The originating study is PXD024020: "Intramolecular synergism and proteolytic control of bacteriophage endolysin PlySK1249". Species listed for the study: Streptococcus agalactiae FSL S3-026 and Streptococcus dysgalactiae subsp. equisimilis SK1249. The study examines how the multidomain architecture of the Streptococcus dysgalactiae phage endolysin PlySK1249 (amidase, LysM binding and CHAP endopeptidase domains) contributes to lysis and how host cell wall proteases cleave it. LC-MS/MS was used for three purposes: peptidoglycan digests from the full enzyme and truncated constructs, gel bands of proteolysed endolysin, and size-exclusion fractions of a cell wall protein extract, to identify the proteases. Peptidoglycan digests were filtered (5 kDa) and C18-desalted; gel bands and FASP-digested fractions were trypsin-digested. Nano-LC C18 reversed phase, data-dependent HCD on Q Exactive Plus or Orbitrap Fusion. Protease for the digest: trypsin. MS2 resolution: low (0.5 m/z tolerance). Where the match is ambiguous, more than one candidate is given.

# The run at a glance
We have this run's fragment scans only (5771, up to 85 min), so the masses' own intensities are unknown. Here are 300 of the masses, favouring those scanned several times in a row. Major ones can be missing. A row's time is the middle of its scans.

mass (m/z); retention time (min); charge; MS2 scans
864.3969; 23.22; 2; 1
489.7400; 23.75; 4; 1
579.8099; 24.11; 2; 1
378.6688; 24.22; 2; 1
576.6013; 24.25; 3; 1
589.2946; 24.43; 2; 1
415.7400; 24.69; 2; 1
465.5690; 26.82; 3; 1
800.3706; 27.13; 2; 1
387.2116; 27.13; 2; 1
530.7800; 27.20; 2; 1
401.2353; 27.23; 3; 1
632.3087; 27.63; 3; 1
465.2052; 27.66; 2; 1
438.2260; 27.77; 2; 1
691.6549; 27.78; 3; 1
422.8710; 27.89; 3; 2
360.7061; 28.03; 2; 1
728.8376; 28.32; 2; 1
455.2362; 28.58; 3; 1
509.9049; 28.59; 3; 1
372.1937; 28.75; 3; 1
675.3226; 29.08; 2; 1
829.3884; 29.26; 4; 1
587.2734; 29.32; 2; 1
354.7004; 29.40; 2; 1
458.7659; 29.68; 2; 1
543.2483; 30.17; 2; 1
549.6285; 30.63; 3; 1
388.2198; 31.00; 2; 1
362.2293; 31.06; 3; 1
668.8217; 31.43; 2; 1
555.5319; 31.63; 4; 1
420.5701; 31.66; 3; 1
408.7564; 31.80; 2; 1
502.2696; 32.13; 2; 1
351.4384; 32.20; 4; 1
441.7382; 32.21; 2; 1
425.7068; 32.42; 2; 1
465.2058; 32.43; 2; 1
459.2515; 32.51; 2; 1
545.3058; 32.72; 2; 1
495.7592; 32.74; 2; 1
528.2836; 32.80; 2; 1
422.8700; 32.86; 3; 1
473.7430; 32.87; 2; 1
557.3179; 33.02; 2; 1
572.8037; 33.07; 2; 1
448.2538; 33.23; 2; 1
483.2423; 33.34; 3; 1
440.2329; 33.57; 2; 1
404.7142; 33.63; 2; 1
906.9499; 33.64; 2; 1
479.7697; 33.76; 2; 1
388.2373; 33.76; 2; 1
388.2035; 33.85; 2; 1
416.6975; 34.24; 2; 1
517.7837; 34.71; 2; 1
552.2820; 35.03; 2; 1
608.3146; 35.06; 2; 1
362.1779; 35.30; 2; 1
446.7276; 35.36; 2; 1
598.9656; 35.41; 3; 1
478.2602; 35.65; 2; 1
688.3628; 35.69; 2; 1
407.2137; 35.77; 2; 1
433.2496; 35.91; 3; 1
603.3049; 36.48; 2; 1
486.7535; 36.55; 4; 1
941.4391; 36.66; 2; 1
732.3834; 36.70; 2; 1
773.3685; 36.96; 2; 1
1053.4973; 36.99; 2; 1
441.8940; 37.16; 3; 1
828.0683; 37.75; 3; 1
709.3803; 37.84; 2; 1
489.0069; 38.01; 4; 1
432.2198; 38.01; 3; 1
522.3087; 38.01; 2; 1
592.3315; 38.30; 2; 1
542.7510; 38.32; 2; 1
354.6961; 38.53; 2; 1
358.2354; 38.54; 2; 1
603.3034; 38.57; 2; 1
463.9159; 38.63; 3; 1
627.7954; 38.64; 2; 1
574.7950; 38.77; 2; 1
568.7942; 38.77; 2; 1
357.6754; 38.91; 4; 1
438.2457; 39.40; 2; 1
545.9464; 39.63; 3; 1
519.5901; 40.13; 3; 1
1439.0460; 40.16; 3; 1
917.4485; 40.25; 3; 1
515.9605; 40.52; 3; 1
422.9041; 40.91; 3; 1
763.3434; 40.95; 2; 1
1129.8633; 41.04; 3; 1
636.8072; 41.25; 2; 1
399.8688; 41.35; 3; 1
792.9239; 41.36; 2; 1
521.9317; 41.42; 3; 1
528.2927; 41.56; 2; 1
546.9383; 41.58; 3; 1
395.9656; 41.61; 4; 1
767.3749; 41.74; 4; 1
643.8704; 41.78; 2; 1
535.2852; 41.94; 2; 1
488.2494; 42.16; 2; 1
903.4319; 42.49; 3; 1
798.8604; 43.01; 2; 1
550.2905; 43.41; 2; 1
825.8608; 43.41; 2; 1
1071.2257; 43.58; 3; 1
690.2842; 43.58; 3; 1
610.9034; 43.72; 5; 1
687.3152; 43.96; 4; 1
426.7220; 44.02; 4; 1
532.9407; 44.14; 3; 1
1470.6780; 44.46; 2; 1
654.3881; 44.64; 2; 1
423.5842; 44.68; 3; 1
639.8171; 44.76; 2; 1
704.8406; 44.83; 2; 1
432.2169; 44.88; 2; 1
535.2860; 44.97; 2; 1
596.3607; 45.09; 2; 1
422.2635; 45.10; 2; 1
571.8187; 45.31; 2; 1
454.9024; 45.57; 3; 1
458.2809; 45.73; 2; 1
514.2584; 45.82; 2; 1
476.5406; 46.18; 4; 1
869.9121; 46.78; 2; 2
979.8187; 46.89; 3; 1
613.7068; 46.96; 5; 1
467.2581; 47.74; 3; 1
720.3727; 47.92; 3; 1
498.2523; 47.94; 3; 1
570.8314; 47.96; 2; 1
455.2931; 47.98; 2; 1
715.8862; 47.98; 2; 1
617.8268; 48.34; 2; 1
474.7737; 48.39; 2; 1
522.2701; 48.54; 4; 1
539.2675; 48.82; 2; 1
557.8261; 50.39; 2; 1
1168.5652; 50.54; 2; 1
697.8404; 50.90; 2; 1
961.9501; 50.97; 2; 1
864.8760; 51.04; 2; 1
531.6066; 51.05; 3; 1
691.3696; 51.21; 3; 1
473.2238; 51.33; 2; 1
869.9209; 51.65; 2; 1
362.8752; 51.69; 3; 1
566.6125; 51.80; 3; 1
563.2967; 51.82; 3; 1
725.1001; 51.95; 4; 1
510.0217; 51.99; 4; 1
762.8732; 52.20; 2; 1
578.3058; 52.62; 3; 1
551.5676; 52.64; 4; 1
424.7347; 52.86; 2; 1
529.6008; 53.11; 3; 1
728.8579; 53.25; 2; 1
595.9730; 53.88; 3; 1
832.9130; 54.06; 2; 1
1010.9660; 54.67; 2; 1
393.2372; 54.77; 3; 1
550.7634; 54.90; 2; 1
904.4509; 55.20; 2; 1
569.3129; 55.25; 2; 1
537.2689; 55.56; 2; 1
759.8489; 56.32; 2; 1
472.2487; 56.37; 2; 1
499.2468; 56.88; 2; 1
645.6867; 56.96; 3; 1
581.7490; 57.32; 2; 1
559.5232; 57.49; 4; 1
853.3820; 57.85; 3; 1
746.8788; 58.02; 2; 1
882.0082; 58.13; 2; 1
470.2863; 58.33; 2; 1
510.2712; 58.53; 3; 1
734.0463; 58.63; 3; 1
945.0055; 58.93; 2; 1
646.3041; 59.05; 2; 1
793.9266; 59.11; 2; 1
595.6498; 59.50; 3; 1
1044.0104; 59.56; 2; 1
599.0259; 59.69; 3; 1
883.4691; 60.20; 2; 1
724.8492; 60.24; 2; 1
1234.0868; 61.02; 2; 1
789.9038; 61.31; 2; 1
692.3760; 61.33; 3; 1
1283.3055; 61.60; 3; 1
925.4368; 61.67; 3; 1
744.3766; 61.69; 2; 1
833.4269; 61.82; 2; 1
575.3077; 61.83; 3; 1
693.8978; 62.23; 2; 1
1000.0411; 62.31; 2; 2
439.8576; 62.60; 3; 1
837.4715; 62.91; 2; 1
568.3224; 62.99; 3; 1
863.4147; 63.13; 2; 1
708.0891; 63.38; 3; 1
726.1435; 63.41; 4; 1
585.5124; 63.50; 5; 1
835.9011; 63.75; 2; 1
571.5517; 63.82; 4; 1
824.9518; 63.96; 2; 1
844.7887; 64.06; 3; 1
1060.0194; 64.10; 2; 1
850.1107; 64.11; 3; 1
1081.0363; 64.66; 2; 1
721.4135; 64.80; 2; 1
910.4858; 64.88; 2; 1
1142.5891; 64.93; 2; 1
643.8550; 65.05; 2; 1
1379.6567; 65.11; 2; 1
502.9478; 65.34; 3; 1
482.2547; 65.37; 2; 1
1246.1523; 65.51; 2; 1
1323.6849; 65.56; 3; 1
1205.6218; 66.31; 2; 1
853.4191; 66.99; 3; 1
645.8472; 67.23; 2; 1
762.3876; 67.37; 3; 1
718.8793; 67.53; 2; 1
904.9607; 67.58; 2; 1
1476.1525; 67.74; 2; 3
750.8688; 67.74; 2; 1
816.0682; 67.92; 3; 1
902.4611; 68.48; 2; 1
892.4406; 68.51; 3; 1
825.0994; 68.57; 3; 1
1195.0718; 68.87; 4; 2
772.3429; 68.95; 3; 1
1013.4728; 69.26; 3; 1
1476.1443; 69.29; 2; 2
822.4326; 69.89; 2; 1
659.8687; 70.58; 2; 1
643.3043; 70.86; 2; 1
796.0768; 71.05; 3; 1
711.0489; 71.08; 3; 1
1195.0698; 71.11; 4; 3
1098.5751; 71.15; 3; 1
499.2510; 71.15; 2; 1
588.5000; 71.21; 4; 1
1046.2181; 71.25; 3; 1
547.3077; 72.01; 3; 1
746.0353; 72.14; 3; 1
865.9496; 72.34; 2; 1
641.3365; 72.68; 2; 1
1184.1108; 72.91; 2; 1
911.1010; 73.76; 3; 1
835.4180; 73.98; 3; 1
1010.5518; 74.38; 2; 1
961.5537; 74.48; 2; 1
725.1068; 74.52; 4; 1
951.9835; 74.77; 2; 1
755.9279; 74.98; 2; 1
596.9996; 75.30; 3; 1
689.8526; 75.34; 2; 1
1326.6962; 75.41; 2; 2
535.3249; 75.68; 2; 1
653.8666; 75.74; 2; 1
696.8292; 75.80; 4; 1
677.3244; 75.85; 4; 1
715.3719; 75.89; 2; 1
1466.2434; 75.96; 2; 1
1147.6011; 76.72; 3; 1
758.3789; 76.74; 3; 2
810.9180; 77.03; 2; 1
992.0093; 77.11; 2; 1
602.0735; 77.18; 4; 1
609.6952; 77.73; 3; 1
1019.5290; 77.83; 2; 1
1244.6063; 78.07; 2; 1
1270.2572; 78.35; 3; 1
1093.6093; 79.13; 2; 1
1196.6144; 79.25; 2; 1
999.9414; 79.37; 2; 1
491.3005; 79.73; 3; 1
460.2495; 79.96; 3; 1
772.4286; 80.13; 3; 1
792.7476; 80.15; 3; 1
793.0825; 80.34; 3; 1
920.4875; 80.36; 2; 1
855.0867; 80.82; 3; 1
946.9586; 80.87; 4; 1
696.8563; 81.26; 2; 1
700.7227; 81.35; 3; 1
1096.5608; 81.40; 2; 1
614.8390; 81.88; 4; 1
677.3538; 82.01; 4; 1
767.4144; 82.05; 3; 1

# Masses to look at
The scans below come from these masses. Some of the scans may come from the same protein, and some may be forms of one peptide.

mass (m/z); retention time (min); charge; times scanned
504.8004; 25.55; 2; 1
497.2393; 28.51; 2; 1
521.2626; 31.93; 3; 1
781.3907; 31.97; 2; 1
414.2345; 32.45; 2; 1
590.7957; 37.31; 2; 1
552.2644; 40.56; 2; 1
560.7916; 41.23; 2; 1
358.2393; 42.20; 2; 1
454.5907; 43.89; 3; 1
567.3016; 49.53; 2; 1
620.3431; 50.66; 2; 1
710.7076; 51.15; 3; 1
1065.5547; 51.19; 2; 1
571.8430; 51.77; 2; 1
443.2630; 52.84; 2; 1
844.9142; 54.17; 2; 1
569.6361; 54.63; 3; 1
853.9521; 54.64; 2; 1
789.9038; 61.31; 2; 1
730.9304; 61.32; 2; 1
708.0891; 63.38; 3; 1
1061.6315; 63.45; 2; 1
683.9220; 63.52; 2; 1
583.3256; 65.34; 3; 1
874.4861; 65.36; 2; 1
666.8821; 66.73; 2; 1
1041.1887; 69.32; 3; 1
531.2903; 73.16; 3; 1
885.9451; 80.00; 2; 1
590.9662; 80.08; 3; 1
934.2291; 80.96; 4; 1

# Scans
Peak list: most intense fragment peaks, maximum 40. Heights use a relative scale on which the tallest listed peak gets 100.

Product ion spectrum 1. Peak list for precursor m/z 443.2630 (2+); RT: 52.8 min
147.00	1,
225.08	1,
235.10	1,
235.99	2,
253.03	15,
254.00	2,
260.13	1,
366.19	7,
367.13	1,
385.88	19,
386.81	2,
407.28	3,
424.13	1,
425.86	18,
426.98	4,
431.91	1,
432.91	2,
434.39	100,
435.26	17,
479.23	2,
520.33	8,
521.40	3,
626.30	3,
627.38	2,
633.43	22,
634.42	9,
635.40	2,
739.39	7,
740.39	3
Marked peaks:
ion	m/z
y2	260.13
y3	407.28
y4	520.33
y5	633.43
y6²⁺	385.88
b2	253.03
b3	366.19
b4	479.23
b5	626.30
b6	739.39
b2-H2O	235.10
a2	225.08
parent-H2O²⁺	434.39
b3 M+1	367.13
y4 M+1	521.40
y5 M+1	634.42
b6 M+1	740.39
Best hit: DHLLFLK (very high, 99%)
Source protein: 5'-nucleotidase, lipoprotein e(P4) family (QP229_07460, A0AAW6Y0C0)

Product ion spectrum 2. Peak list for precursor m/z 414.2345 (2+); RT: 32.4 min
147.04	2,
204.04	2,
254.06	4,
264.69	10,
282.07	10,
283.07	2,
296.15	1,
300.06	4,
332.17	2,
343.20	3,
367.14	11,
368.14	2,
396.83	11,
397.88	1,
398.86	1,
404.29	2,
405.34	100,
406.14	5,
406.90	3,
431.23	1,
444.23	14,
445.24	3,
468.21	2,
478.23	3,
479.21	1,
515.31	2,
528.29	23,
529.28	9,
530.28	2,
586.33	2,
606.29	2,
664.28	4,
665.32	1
Marked peaks:
ion	m/z
y1	147.04
y2	204.04
y3	332.17
y5	528.29
y5²⁺	264.69
b3	300.06
b3-H2O	282.07
b5-H2O	478.23
b6-H2O	606.29
b7-NH3	664.28
a5	468.21
parent-H2O²⁺	405.34
b5-H2O M+1	479.21
y5 M+1	529.28
b7-NH3 M+1	665.32
Best hit: EGIPVQGK (very high, 99%)
Source protein: 5'-nucleotidase, lipoprotein e(P4) family (QP229_07460, A0AAW6Y0C0)

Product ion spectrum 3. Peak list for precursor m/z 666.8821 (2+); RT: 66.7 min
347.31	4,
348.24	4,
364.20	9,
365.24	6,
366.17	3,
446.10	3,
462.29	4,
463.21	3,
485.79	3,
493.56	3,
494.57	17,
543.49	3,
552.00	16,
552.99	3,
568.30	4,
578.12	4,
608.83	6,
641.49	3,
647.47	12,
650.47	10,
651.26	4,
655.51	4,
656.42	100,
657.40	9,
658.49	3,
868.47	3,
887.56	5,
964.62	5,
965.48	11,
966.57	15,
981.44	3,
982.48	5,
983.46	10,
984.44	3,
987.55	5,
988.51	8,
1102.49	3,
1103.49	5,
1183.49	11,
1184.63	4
Marked peaks: none
Best hit: none found

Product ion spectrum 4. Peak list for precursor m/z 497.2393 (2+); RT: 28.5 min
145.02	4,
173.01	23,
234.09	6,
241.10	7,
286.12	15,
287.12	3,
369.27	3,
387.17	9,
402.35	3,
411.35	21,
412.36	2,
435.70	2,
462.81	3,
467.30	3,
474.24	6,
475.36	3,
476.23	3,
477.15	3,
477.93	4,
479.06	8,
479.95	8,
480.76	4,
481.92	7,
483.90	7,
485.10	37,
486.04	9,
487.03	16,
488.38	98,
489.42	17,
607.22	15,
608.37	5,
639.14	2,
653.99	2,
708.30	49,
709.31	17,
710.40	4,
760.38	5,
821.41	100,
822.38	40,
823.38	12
Marked peaks:
ion	m/z
y2	234.09
y5	607.22
y6	708.30
y7	821.41
y7²⁺	411.35
b2	173.01
b3	286.12
b4	387.17
b7	760.38
b4-H2O	369.27
a2	145.02
parent-H2O²⁺	488.38
y5 M+1	608.37
y6 M+1	709.31
y7 M+1	822.38
Best hit: TALTDEESK (very high, 99%)
Source protein: Type VII secretion protein EssB (essB, A0A7Z6WGD1)

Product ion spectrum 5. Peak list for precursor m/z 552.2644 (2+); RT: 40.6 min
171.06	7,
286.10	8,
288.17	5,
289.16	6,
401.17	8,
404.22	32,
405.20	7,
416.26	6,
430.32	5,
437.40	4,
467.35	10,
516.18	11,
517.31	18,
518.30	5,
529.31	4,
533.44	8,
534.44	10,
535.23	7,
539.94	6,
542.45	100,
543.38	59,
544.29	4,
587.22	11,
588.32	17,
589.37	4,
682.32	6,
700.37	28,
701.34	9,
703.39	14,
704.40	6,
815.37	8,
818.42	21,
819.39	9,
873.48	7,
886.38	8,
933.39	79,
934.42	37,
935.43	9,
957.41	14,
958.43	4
Marked peaks:
ion	m/z
y3	289.16
y4	404.22
y5	517.31
y6	588.32
y7	703.39
y8	818.42
y9	933.39
y9²⁺	467.35
b2	171.06
b3	286.10
b4	401.17
b5	516.18
b6	587.22
b7	700.37
b8	815.37
b9	886.38
b10	957.41
b7-H2O	682.32
y4 M+1	405.20
y5 M+1	518.30
y6 M+1	589.37
b7 M+1	701.34
y7 M+1	704.40
y8 M+1	819.39
y9 M+1	934.42
b10 M+1	958.43
Best hit: GLDDDAIDAAK (very high, 99%)
Source protein: Type VII secretion protein EssB (essB, A0A7Z6WGD1)

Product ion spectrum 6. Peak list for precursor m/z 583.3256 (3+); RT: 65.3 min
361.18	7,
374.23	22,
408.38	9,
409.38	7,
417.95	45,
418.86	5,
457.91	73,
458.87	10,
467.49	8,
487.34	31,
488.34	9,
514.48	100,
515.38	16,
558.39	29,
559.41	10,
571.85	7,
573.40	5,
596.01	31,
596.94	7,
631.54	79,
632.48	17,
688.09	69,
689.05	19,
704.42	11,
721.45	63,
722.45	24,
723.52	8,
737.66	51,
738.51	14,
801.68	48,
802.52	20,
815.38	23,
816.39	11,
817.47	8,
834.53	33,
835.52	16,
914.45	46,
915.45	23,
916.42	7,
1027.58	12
Marked peaks:
ion	m/z
y3	374.23
y4	487.34
y5	558.39
y6	721.45
y6²⁺	361.18
y7	834.53
y7²⁺	417.95
y8²⁺	467.49
b7	815.38
b7²⁺	408.38
b8	914.45
b8²⁺	457.91
b9	1027.58
b9²⁺	514.48
b10²⁺	596.01
b11²⁺	631.54
b12²⁺	688.09
b13²⁺	737.66
b14²⁺	801.68
y6-NH3	704.42
y4 M+1	488.34
y5 M+1	559.41
y6 M+1	722.45
b7 M+1	816.39
y7 M+1	835.52
b8 M+1	915.45
Best hit: RLDDSDLVIYAIVQK (very high, 99%)
Source protein: Type VII secretion protein EssB (essB, A0A7Z6WGD1)

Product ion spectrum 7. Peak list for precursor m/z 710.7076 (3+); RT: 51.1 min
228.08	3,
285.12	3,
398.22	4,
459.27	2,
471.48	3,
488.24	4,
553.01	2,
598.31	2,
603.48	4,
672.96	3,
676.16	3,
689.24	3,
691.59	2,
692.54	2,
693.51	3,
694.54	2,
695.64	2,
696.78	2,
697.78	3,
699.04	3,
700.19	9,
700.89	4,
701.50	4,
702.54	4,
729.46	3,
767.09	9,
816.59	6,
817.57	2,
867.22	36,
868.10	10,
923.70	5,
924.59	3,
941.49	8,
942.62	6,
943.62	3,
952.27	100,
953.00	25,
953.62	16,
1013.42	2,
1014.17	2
Marked peaks:
ion	m/z
y13²⁺	702.54
y14²⁺	767.09
y15²⁺	816.59
y16²⁺	867.22
y17²⁺	923.70
y18²⁺	952.27
b2	228.08
b3	285.12
b4	398.22
b6	598.31
b14-H2O²⁺	699.04
Best hit: NIGITVEGTEVTVTRPNDSK (high, 90%)
Source protein: Large ribosomal subunit protein uL6 (rplF, Q8E7S6)

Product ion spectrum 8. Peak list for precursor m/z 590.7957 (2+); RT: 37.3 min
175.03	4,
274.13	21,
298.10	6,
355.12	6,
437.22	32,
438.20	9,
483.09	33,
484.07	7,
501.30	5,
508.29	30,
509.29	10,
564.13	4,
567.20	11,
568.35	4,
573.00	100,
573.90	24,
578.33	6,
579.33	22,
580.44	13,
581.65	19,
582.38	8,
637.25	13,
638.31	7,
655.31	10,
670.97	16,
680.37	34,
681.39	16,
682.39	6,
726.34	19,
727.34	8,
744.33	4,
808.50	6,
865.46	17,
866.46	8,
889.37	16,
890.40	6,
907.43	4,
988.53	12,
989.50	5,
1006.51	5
Marked peaks:
ion	m/z
y1	175.03
y2	274.13
y3	437.22
y4	508.29
y5	579.33
y6	680.37
y7	808.50
y8	865.46
y9²⁺	483.09
b5	501.30
b8	744.33
b9	907.43
b10	1006.51
b3-H2O	298.10
b4-H2O	355.12
b7-H2O	655.31
b8-H2O	726.34
b9-H2O	889.37
b10-H2O	988.53
parent-H2O²⁺	581.65
y3 M+1	438.20
y4 M+1	509.29
y6 M+1	681.39
y8 M+1	866.46
Best hit: ESVGQTAAYVR (high, 90%)
Source protein: Large ribosomal subunit protein uL6 (rplF, Q8E7S6)

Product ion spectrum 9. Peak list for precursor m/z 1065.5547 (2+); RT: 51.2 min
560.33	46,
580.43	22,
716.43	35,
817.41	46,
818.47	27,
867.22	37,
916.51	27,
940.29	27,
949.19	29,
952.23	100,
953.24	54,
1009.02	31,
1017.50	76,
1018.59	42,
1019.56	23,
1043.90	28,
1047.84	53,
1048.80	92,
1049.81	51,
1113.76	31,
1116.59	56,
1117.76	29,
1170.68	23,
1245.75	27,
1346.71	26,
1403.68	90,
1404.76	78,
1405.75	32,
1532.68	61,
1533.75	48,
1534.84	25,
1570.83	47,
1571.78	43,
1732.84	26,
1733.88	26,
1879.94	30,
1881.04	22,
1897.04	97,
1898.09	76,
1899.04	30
Marked peaks:
ion	m/z
y5	560.33
y6	716.43
y7	817.41
y8	916.51
y9	1017.50
y10	1116.59
y11	1245.75
y12	1346.71
y13	1403.68
y14	1532.68
y16	1732.84
y16²⁺	867.22
y18²⁺	952.23
y19²⁺	1009.02
b15	1570.83
b18	1897.04
b18²⁺	949.19
b6-H2O	580.43
b18-NH3	1879.94
y7 M+1	818.47
y9 M+1	1018.59
y10 M+1	1117.76
y13 M+1	1404.76
y14 M+1	1533.75
b15 M+1	1571.78
y16 M+1	1733.88
b18-NH3 M+1	1881.04
b18 M+1	1898.09
Best hit: NIGITVEGTEVTVTRPNDSK (very high, 99%)
Source protein: Large ribosomal subunit protein uL6 (rplF, Q8E7S6)

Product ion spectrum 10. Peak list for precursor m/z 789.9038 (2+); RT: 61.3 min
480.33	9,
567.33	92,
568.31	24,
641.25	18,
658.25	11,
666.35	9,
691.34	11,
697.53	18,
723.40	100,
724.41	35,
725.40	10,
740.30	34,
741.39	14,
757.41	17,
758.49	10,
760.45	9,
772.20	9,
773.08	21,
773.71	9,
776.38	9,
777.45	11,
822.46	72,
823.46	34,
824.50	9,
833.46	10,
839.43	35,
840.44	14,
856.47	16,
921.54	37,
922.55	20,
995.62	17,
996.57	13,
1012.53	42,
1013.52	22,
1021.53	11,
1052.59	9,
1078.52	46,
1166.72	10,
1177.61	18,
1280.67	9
Marked peaks:
ion	m/z
y4	480.33
y5	567.33
y6	666.35
y7	723.40
y8	822.46
y9	921.54
y10	1052.59
y11	1166.72
y12	1280.67
y13²⁺	697.53
b6	658.25
b7	757.41
b8	856.47
b10	1012.53
b6-NH3	641.25
b8-NH3	839.43
b10-NH3	995.62
y5 M+1	568.31
y7 M+1	724.41
b7 M+1	758.49
y8 M+1	823.46
b8-NH3 M+1	840.44
y9 M+1	922.55
b10-NH3 M+1	996.57
b10 M+1	1013.52
Best hit: ANLNNMVVGVSEGFK (very high, 99%)
Source protein: Large ribosomal subunit protein uL6 (rplF, Q8E7S6)

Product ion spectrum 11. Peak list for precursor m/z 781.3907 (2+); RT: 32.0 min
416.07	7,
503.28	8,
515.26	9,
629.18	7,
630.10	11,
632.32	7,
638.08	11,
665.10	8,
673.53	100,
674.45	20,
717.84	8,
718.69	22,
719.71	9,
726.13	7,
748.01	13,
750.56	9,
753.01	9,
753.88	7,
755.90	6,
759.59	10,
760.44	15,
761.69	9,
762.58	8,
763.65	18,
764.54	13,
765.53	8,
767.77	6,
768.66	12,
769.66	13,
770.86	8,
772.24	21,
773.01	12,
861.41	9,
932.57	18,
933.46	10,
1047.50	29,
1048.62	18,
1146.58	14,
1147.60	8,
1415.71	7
Marked peaks:
ion	m/z
y4	503.28
y5	632.32
y6	760.44
y7	861.41
y8	932.57
y9	1047.50
y10	1146.58
y11²⁺	638.08
y12²⁺	673.53
b4	416.07
b5	515.26
b13	1415.71
parent-H2O²⁺	772.24
y8 M+1	933.46
y9 M+1	1048.62
y10 M+1	1147.60
Best hit: TDAQVDATKENLEK (very high, 99%)
Source protein: 5'-nucleotidase, lipoprotein e(P4) family (QP229_07460, A0AAW6Y0C0)

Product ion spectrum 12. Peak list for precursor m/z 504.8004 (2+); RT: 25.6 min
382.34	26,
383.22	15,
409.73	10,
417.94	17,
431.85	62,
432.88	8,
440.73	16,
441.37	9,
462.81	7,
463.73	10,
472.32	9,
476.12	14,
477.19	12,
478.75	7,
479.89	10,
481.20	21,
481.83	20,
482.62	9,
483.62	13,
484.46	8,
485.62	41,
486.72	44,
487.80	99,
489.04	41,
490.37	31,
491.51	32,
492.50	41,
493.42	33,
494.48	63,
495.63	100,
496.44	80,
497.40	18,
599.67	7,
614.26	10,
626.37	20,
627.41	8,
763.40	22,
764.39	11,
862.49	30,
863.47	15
Marked peaks:
ion	m/z
y3	383.22
b5	626.37
b6	763.40
b7	862.49
b7²⁺	431.85
b6²⁺ or y6-H2O²⁺	382.34
parent-H2O²⁺	495.63
b5 M+1	627.41
b7 M+1	863.47
Best hit: INRLEHVK (high, 95%)
Source protein: Type VII secretion protein EssB (essB, A0A7Z6WGD1)

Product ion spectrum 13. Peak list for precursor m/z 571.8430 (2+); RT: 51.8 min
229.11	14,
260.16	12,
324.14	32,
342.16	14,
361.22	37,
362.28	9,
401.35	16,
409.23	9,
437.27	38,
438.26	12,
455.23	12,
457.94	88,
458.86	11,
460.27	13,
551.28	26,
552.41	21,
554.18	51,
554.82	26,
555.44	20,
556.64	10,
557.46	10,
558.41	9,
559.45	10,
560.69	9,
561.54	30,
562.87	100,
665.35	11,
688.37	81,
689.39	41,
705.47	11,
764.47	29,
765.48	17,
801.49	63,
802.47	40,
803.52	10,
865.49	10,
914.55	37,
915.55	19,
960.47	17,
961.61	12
Marked peaks:
ion	m/z
y2	260.16
y3	361.22
y4	460.27
y6	688.37
y7	801.49
y7²⁺	401.35
y8	914.55
y8²⁺	457.94
b2	229.11
b3	342.16
b4	455.23
b3-H2O	324.14
b4-H2O	437.27
b5-H2O	551.28
b6-H2O	665.35
b7-H2O	764.47
b8-H2O	865.49
parent-H2O²⁺	562.87
y3 M+1	362.28
b4-H2O M+1	438.26
y6 M+1	689.39
b7-H2O M+1	765.48
y7 M+1	802.47
y8 M+1	915.55
Best hit: EVILNNVTLK (very high, 99%)
Source protein: Type VII secretion protein EssB (essB, A0A7Z6WGD1)

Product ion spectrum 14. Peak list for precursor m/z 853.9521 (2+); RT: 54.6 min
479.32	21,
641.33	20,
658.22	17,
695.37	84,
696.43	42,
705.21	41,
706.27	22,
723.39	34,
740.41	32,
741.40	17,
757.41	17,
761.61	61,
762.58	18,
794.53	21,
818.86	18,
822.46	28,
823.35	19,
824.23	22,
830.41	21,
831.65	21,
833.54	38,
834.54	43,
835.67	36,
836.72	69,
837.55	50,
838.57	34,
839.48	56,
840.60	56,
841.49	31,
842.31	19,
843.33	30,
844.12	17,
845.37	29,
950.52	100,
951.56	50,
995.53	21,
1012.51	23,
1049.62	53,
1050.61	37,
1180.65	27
Against scan 10, this peptide measures about 128.10 Da heavier. Shared peaks include that scan's b6, b7 and b10. Shifted by that mass: that scan's y5 to 695.37 (y6 here), y6 to 794.53 (y7 here), y8 to 950.52 (y9 here), y9 to 1049.62 (y10 here), y10 to 1180.65 (y11 here).
Marked peaks:
ion	m/z
y4	479.32
y6	695.37
y7	794.53
y9	950.52
y10	1049.62
y11	1180.65
y13²⁺	705.21
y14²⁺	761.61
b6	658.22
b7	757.41
b10	1012.51
b6-NH3	641.33
b7-NH3	740.41
b10-NH3	995.53
y6 M+1	696.43
b7-NH3 M+1	741.40
y9 M+1	951.56
y10 M+1	1050.61
Best hit: ANLNNMVVGVSEGFKK (very high, 99%)
Source protein: Large ribosomal subunit protein uL6 (rplF, Q8E7S6)

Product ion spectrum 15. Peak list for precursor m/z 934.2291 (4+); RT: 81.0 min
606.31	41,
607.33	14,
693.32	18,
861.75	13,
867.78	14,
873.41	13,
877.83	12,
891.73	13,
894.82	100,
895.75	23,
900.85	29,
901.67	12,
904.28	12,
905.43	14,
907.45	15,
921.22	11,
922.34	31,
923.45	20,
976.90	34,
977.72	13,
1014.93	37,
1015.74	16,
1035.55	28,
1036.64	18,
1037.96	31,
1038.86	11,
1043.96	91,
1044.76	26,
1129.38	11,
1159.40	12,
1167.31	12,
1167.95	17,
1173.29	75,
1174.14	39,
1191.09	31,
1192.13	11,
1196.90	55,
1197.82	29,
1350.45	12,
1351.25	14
Marked peaks:
ion	m/z
y5	606.31
y6	693.32
y8	922.34
y9	1035.55
b23²⁺	1350.45
b25³⁺	976.90
b30³⁺	1173.29
b31³⁺	1196.90
y8-NH3	905.43
b15²⁺ or b23³⁺	900.85
b26³⁺ or y18-H2O²⁺	1014.93
y5 M+1	607.33
y8 M+1	923.45
y9 M+1	1036.64
Best hit: LDDWLQKPSEKPYSIILDLDETVLDNSPYQAK (high, 90%)
Source protein: 5'-nucleotidase, lipoprotein e(P4) family (QP229_07460, A0AAW6Y0C0)

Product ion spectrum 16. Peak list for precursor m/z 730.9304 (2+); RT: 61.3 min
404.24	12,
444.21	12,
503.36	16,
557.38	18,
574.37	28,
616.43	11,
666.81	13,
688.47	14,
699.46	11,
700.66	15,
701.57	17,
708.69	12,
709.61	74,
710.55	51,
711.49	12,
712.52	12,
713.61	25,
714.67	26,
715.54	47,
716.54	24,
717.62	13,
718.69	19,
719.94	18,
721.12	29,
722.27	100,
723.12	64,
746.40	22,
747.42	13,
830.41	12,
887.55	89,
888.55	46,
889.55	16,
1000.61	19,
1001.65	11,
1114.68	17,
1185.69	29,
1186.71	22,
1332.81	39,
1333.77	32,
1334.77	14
Marked peaks:
ion	m/z
y4	404.24
y5	503.36
y6	616.43
y7	715.54
y8	830.41
y9	887.55
y10	1000.61
y11	1114.68
y12	1185.69
y13	1332.81
b5	574.37
b7	746.40
b4-NH3	444.21
b5-NH3	557.38
parent-H2O²⁺	722.27
y7 M+1	716.54
b7 M+1	747.42
y9 M+1	888.55
y10 M+1	1001.65
y12 M+1	1186.71
y13 M+1	1333.77
Best hit: KFANIGDVIVASVK (very high, 99%)
Source protein: Large ribosomal subunit protein uL14 (rplN, Q8E7T1)

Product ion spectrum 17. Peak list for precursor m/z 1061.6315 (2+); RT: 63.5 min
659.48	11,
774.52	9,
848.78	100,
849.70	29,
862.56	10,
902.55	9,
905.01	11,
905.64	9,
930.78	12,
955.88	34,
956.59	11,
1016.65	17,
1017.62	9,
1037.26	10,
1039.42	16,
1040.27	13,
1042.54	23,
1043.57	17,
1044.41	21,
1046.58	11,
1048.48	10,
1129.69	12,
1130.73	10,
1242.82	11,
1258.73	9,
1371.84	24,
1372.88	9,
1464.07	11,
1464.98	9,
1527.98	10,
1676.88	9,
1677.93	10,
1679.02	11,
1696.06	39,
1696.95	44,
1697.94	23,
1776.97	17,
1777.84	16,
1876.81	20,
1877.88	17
Marked peaks:
ion	m/z
y6	659.48
y7	774.52
y8	902.55
y9	1016.65
y10	1129.69
y11	1242.82
y12	1371.84
y14	1527.98
y16	1696.06
y16²⁺	848.78
y17²⁺	905.01
y18²⁺	955.88
b16	1676.88
y16-H2O	1677.93
y16-NH3	1679.02
b9-H2O	862.56
y9 M+1	1017.62
y10 M+1	1130.73
y12 M+1	1372.88
y16 M+1	1696.95
Best hit: VITLPAGVEIINKDNVVTVK (very high, 99%)
Source protein: Large ribosomal subunit protein uL6 (rplF, Q8E7S6)

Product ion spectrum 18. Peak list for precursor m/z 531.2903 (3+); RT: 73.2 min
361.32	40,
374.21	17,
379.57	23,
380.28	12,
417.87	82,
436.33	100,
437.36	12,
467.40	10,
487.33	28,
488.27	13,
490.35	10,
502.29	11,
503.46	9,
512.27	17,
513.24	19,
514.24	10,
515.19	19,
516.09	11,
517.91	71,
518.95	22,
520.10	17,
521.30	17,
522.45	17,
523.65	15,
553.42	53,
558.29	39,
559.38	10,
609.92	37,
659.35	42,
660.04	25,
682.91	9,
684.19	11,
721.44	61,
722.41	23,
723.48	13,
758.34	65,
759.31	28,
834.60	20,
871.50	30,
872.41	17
Against scan 6, this peptide measures about 156.11 Da lighter. The peaks in common include scan 6's y3, y4, y5, y6, y6²⁺, y7, y7²⁺ and y8²⁺. Moved by the same mass, divided by the ion's charge: that scan's b8 to 758.34 (b7 here), b9 to 871.50 (b8 here), b9²⁺ to 436.33 (b8²⁺ here), b10²⁺ to 517.91 (b9²⁺ here), b11²⁺ to 553.42 (b10²⁺ here).
Marked peaks:
ion	m/z
y3	374.21
y4	487.33
y5	558.29
y6	721.44
y6²⁺	361.32
y7	834.60
y7²⁺	417.87
y8²⁺	467.40
b7	758.34
b8	871.50
b8²⁺	436.33
b9²⁺	517.91
b10²⁺	553.42
b11²⁺	609.92
b12²⁺ or b6	659.35
y5 M+1	559.38
y6 M+1	722.41
b7 M+1	759.31
b8 M+1	872.41
Best hit: LDDSDLVIYAIVQK (very high, 99%)
Source protein: Type VII secretion protein EssB (essB, A0A7Z6WGD1)

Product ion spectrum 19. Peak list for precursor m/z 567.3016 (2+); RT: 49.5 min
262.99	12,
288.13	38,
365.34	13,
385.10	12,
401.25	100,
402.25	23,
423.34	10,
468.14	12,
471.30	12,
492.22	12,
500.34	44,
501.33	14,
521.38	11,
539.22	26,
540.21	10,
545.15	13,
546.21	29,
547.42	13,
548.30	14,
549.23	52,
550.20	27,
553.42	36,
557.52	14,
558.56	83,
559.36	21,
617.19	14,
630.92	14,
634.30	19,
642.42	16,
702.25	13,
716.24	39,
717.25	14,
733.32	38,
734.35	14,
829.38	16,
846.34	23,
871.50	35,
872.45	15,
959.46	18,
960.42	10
Marked peaks:
ion	m/z
y2	288.13
y3	401.25
y4	500.34
y6	642.42
y8	871.50
b2	262.99
b4	492.22
b6	634.30
b7	733.32
b8	846.34
b9	959.46
b5-H2O	545.15
b5-NH3	546.21
b6-NH3	617.19
b7-NH3	716.24
b8-NH3	829.38
parent-H2O²⁺	558.56
y3 M+1	402.25
y4 M+1	501.33
b7-NH3 M+1	717.25
b7 M+1	734.35
y8 M+1	872.45
b9 M+1	960.42
Best hit: FDDNAAVIIR (very high, 99%)
Source protein: Large ribosomal subunit protein uL14 (rplN, Q8E7T1)

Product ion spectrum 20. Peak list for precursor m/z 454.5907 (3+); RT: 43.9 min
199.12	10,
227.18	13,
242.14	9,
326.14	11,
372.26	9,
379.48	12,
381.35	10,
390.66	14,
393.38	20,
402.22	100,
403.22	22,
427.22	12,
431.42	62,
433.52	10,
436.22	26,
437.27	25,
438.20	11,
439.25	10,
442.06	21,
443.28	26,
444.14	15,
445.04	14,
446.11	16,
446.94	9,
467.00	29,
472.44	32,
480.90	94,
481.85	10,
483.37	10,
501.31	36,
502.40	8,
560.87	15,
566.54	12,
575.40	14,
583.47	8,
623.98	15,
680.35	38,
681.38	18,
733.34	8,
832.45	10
Marked peaks:
ion	m/z
y3	402.22
y4	501.31
y6²⁺	372.26
y9²⁺	560.87
b2	242.14
b6	733.34
b7²⁺	431.42
b8²⁺	480.90
y4-H2O	483.37
y3 M+1	403.22
Best hit: IKVDYNQVINR (very high, 99%)
Source protein: Type VII secretion protein EssB (essB, A0A7Z6WGD1)

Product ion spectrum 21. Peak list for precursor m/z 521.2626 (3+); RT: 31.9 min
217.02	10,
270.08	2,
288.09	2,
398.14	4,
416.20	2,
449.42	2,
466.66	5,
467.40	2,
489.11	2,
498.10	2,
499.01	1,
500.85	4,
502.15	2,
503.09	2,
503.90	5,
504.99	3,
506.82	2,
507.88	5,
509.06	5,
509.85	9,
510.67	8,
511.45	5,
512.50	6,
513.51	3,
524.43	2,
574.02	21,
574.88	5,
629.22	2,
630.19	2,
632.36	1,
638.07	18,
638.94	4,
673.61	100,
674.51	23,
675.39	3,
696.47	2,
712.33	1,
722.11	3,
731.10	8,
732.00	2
Marked peaks:
ion	m/z
y8²⁺	466.66
y10²⁺	574.02
y11²⁺	638.07
y12²⁺	673.61
y13²⁺	731.10
b2	217.02
b3	288.09
b4-H2O	398.14
Best hit: TDAQVDATKENLEK (very high, 99%)
Source protein: 5'-nucleotidase, lipoprotein e(P4) family (QP229_07460, A0AAW6Y0C0)

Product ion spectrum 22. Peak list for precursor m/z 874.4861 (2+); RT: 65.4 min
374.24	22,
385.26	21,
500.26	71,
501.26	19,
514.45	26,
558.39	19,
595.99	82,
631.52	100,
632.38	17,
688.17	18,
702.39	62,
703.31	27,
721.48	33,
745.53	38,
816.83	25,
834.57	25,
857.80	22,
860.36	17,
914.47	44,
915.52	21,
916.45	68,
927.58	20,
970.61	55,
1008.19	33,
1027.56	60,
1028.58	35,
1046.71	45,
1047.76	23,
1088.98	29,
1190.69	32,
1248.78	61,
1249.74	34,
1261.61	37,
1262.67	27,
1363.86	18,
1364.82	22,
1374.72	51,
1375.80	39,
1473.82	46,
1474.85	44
The same neutral mass as scan 6, in a different charge state and at about the same time. The peaks in common include that scan's b9²⁺, b10²⁺, b11²⁺, b12²⁺, y3, y5, y6 and y7.
Marked peaks:
ion	m/z
y3	374.24
y5	558.39
y6	721.48
y7	834.57
y9	1046.71
y11	1248.78
y12	1363.86
b3	385.26
b4	500.26
b6	702.39
b8	914.47
b9	1027.56
b9²⁺	514.45
b10	1190.69
b10²⁺	595.99
b11	1261.61
b11²⁺	631.52
b12	1374.72
b12²⁺	688.17
b13	1473.82
b4 M+1	501.26
b6 M+1	703.31
b8 M+1	915.52
b9 M+1	1028.58
y9 M+1	1047.76
y11 M+1	1249.74
b11 M+1	1262.67
b12 M+1	1375.80
b13 M+1	1474.85
Best hit: RLDDSDLVIYAIVQK (very high, 99%)
Source protein: Type VII secretion protein EssB (essB, A0A7Z6WGD1)

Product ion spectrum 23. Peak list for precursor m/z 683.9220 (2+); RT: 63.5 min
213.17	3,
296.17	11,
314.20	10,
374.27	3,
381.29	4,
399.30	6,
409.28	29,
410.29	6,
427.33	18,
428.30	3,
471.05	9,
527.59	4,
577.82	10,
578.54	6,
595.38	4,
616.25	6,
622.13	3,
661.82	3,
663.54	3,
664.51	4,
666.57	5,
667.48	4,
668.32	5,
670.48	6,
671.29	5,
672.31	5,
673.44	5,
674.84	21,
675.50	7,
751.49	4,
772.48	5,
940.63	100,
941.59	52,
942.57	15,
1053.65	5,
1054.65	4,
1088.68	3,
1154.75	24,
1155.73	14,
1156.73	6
Compared with scan 17, this peptide measures about 755.42 Da lighter. Shifted by that mass, divided by the ion's charge: scan 17's y10 to 374.27 (y3 here), y12 to 616.25 (y5 here), y14 to 772.48 (y7 here), y16 to 940.63 (y9 here), y16²⁺ to 471.05 (y9²⁺ here).
Marked peaks:
ion	m/z
y3	374.27
y5	616.25
y7	772.48
y9	940.63
y9²⁺	471.05
y10	1053.65
y10²⁺	527.59
y11	1154.75
y11²⁺	577.82
b2	213.17
b3	314.20
b4	427.33
b6	595.38
b8	751.49
b3-H2O	296.17
b4-H2O	409.28
b11-H2O	1088.68
a4	399.30
parent-H2O²⁺	674.84
b4 M+1	428.30
y9 M+1	941.59
y10 M+1	1054.65
y11 M+1	1155.73
Best hit: VITLPAGVEIINK (very high, 99%)
Source protein: Large ribosomal subunit protein uL6 (rplF, Q8E7S6)

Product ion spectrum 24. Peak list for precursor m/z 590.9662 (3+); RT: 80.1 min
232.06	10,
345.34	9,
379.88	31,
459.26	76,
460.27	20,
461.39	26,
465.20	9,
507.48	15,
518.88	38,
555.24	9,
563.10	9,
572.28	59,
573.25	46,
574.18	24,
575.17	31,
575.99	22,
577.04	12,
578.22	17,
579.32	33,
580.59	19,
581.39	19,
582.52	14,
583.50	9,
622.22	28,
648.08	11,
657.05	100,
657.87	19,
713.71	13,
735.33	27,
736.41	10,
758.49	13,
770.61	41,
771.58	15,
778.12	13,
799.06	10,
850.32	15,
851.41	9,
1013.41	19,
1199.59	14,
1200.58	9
Marked peaks:
ion	m/z
y2	232.06
y3	345.34
y4	459.26
y5	572.28
y6	758.49
y6²⁺	379.88
y7²⁺	461.39
y8²⁺	518.88
y9²⁺	575.17
y12²⁺	778.12
b5	622.22
b6	735.33
b7	850.32
b8	1013.41
b8²⁺	507.48
b9	1199.59
b12²⁺	770.61
b13²⁺	799.06
y5-NH3	555.24
y10²⁺ or b10²⁺	657.05
b11²⁺ or y11²⁺	713.71
y4 M+1	460.27
b6 M+1	736.41
b7 M+1	851.41
b9 M+1	1200.58
Best hit: TDELYLDYWINIGR (high, 90%)
Source protein: Type VII secretion protein EssB (essB, A0A7Z6WGD1)

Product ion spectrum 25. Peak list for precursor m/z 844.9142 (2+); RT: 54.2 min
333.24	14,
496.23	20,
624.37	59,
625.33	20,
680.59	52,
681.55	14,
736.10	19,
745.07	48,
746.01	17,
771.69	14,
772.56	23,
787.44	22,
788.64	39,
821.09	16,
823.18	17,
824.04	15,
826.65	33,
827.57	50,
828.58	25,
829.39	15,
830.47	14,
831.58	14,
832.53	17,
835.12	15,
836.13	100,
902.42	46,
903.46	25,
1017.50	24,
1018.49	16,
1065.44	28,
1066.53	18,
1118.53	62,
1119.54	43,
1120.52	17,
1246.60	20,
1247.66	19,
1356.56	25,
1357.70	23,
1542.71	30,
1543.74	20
Marked peaks:
ion	m/z
y2	333.24
y3	496.23
y4	624.37
y6	902.42
y7	1017.50
y8	1118.53
y9	1246.60
y10²⁺	680.59
y11²⁺	745.07
y12²⁺	788.64
b7	787.44
b9	1065.44
b11	1356.56
b12	1542.71
y11-H2O²⁺	736.10
parent-H2O²⁺	836.13
y4 M+1	625.33
y6 M+1	903.46
y7 M+1	1018.49
b9 M+1	1066.53
y8 M+1	1119.54
y9 M+1	1247.66
b11 M+1	1357.70
b12 M+1	1543.74
Best hit: LSELQTDYDKYWK (very high, 99%)
Source protein: Type VII secretion protein EssB (essB, A0A7Z6WGD1)

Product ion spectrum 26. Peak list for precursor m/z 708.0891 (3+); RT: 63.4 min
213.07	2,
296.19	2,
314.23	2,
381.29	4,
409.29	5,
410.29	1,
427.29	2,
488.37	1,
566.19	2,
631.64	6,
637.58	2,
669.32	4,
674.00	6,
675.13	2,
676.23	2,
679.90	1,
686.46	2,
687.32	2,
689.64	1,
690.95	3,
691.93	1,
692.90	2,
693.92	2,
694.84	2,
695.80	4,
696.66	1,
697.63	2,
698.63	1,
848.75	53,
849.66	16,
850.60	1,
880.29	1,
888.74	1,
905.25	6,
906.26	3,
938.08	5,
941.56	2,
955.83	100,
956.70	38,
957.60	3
Same neutral mass as scan 17, at another charge and at about the same time. The peaks in common include that scan's y16²⁺, y17²⁺ and y18²⁺.
Marked peaks:
ion	m/z
y12²⁺	686.46
y16²⁺	848.75
y16³⁺	566.19
y17²⁺	905.25
y18²⁺	955.83
b2	213.07
b4	427.29
Best hit: VITLPAGVEIINKDNVVTVK (high, 90%)
Source protein: Large ribosomal subunit protein uL6 (rplF, Q8E7S6)

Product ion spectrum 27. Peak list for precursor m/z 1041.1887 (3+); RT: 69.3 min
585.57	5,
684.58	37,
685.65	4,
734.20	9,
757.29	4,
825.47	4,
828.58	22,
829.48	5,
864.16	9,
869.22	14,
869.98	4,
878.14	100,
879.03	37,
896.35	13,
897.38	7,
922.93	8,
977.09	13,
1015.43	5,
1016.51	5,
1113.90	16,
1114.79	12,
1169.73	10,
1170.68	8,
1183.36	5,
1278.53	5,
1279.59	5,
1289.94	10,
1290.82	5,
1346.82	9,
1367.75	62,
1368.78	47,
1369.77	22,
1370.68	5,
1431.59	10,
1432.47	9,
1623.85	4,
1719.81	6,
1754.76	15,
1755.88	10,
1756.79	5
Marked peaks:
ion	m/z
y7	757.29
y11	1169.73
y11²⁺	585.57
y13	1367.75
y13²⁺	684.58
y14²⁺	734.20
y17²⁺	922.93
y21²⁺	1113.90
b7	825.47
b8	896.35
b12	1278.53
b15²⁺	828.58
b16	1754.76
b16²⁺	878.14
b18²⁺	977.09
b22²⁺	1183.36
b24²⁺	1289.94
b27²⁺	1431.59
b19-H2O²⁺	1016.51
b16-H2O²⁺ or b16-NH3²⁺	869.22
b8 M+1	897.38
y11 M+1	1170.68
b12 M+1	1279.59
y13 M+1	1368.78
b16 M+1	1755.88
Best hit: SHQDEVEAPEGVTFEVPTPTTINVIGINK (high, 90%)
Source protein: Large ribosomal subunit protein uL6 (rplF, Q8E7S6)

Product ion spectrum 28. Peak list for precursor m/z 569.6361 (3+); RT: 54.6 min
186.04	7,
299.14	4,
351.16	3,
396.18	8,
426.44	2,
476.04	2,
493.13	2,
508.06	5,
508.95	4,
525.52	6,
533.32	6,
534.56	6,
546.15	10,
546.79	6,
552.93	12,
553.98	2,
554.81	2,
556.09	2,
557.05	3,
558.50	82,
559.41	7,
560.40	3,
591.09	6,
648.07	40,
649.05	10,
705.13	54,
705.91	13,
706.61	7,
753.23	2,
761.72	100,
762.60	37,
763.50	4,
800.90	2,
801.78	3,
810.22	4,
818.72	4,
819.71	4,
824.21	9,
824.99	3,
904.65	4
Marked peaks:
ion	m/z
y9²⁺	476.04
y10²⁺	525.52
y12²⁺	648.07
y13²⁺	705.13
y14²⁺	761.72
y15²⁺	818.72
y15³⁺	546.15
b2	186.04
b3	299.14
b4-NH3	396.18
Best hit: ANLNNMVVGVSEGFKK (very high, 99%)
Source protein: Large ribosomal subunit protein uL6 (rplF, Q8E7S6)

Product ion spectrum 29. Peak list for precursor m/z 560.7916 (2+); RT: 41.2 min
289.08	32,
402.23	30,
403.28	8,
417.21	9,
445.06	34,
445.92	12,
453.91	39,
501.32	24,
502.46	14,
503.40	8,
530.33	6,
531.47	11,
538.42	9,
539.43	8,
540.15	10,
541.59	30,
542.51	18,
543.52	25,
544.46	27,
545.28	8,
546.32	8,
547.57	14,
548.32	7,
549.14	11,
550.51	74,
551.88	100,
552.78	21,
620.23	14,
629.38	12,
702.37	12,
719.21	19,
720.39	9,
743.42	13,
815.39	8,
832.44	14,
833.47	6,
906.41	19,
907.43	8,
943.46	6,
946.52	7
Marked peaks:
ion	m/z
y2	289.08
y3	402.23
y4	501.32
y5	629.38
y6	743.42
y7	906.41
y7²⁺	453.91
b5	620.23
b6	719.21
b7	832.44
b8	946.52
b6-NH3	702.37
b7-NH3	815.39
parent-H2O²⁺	551.88
y3 M+1	403.28
b6 M+1	720.39
b7 M+1	833.47
y7 M+1	907.43
Best hit: VDYNQVINR (very high, 99%)
Source protein: Type VII secretion protein EssB (essB, A0A7Z6WGD1)

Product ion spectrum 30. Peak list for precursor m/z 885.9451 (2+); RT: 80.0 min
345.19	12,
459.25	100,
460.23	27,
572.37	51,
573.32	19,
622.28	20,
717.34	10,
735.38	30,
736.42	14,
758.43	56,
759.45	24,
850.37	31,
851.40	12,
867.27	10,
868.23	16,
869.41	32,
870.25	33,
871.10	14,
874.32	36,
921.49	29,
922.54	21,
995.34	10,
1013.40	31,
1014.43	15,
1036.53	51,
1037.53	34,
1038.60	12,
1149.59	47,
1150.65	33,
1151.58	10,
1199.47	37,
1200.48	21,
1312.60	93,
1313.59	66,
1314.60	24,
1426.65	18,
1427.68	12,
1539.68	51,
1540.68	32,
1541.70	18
The same neutral mass as scan 24, in a different charge state and at about the same time. Recurring here: that scan's b6, b7, b8, b9, y3, y4, y5 and y6.
Marked peaks:
ion	m/z
y3	345.19
y4	459.25
y5	572.37
y6	758.43
y7	921.49
y8	1036.53
y9	1149.59
b5	622.28
b6	735.38
b7	850.37
b8	1013.40
b9	1199.47
b11	1426.65
b12	1539.68
b6-H2O	717.34
b8-H2O	995.34
y10 or b10	1312.60
y4 M+1	460.23
y5 M+1	573.32
b6 M+1	736.42
y6 M+1	759.45
b7 M+1	851.40
y7 M+1	922.54
b8 M+1	1014.43
y8 M+1	1037.53
y9 M+1	1150.65
b9 M+1	1200.48
b11 M+1	1427.68
b12 M+1	1540.68
Best hit: TDELYLDYWINIGR (very high, 99%)
Source protein: Type VII secretion protein EssB (essB, A0A7Z6WGD1)

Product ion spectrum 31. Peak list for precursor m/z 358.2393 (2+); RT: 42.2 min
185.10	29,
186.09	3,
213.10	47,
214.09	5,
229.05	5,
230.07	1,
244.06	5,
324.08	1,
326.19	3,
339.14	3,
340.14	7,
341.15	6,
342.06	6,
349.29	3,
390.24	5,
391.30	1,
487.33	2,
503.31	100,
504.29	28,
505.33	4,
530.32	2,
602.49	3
Marked peaks:
ion	m/z
y4	390.24
y5	503.31
y6	602.49
b2	213.10
b3	326.19
a2	185.10
parent-H2O²⁺	349.29
y4 M+1	391.30
y5 M+1	504.29
Best hit: LVLSVGK (very high, 98%)
Source protein: Large ribosomal subunit protein uL6 (rplF, Q8E7S6)

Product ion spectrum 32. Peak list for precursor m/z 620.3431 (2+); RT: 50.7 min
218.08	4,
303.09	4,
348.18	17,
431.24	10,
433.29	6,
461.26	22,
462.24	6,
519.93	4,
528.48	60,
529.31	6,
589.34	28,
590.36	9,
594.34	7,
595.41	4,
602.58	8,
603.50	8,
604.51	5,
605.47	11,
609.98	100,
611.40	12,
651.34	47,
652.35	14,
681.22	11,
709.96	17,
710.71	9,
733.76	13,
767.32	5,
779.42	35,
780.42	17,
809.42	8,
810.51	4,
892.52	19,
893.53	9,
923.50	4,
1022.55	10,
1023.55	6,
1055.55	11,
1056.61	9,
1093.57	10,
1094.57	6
Marked peaks:
ion	m/z
y2	218.08
y4	431.24
y5	594.34
y6	651.34
y7	779.42
y8	892.52
y9	1055.55
y9²⁺	528.48
b3	348.18
b4	461.26
b5	589.34
b7	809.42
b8	923.50
b9	1022.55
b10	1093.57
a4	433.29
parent-H2O²⁺	611.40
b4 M+1	462.24
b5 M+1	590.36
y6 M+1	652.35
y7 M+1	780.42
b7 M+1	810.51
y8 M+1	893.53
b9 M+1	1023.55
y9 M+1	1056.61
b10 M+1	1094.57
Best hit: ALYLQGYNVAK (very high, 99%)
Source protein: 5'-nucleotidase, lipoprotein e(P4) family (QP229_07460, A0AAW6Y0C0)

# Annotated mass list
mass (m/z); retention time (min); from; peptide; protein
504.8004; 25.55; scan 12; INRLEHVK; essB
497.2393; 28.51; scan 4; TALTDEESK; essB
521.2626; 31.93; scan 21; TDAQVDATKENLEK; 5'-nucleotidase, lipoprotein e(P4) family (A0AAW6Y0C0)
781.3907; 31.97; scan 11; TDAQVDATKENLEK; 5'-nucleotidase, lipoprotein e(P4) family (A0AAW6Y0C0)
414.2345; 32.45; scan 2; EGIPVQGK; 5'-nucleotidase, lipoprotein e(P4) family (A0AAW6Y0C0)
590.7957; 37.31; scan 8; ESVGQTAAYVR; rplF
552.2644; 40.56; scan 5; GLDDDAIDAAK; essB
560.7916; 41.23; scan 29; VDYNQVINR; essB
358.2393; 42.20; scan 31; LVLSVGK; rplF
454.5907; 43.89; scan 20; IKVDYNQVINR; essB
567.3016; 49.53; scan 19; FDDNAAVIIR; rplN
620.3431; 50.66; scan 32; ALYLQGYNVAK; 5'-nucleotidase, lipoprotein e(P4) family (A0AAW6Y0C0)
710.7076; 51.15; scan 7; NIGITVEGTEVTVTRPNDSK; rplF
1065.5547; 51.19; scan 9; NIGITVEGTEVTVTRPNDSK; rplF
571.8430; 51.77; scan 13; EVILNNVTLK; essB
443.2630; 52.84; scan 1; DHLLFLK; 5'-nucleotidase, lipoprotein e(P4) family (A0AAW6Y0C0)
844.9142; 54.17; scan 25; LSELQTDYDKYWK; essB
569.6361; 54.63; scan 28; ANLNNMVVGVSEGFKK; rplF
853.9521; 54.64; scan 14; ANLNNMVVGVSEGFKK; rplF
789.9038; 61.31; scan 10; ANLNNMVVGVSEGFK; rplF
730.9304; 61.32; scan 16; KFANIGDVIVASVK; rplN
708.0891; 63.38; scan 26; VITLPAGVEIINKDNVVTVK; rplF
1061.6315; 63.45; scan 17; VITLPAGVEIINKDNVVTVK; rplF
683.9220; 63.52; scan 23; VITLPAGVEIINK; rplF
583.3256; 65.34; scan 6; RLDDSDLVIYAIVQK; essB
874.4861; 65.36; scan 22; RLDDSDLVIYAIVQK; essB
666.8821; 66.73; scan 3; unknown; -
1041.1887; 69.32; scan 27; SHQDEVEAPEGVTFEVPTPTTINVIGINK; rplF
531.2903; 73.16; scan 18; LDDSDLVIYAIVQK; essB
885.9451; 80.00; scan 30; TDELYLDYWINIGR; essB
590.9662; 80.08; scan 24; TDELYLDYWINIGR; essB
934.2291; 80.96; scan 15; LDDWLQKPSEKPYSIILDLDETVLDNSPYQAK; 5'-nucleotidase, lipoprotein e(P4) family (A0AAW6Y0C0)

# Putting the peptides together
- Scans 1, 2, 11, 15, 21 and 32: 5 peptides of 5'-nucleotidase, lipoprotein e(P4) family (QP229_07460, A0AAW6Y0C0). These scans cover residues 74-84, 87-118 and 167-195 of its 289 residues.
- Scans 4, 5, 6, 12, 13, 18, 20, 22, 24, 25, 29 and 30: 10 peptides of Type VII secretion protein EssB (essB, A0A7Z6WGD1). These scans cover residues 257-272, 300-349, 368-380 and 384-392 of its 425 residues.
- Scans 7, 8, 9, 10, 14, 17, 23, 26, 27, 28 and 31: 8 peptides of Large ribosomal subunit protein uL6 (rplF, Q8E7S6). These scans cover residues 8-27, 40-59, 70-85 and 103-149 of its 178 residues.
- Scans 16 and 19: 2 peptides of Large ribosomal subunit protein uL14 (rplN, Q8E7T1). These scans cover residues 31-44 and 79-88 of its 122 residues.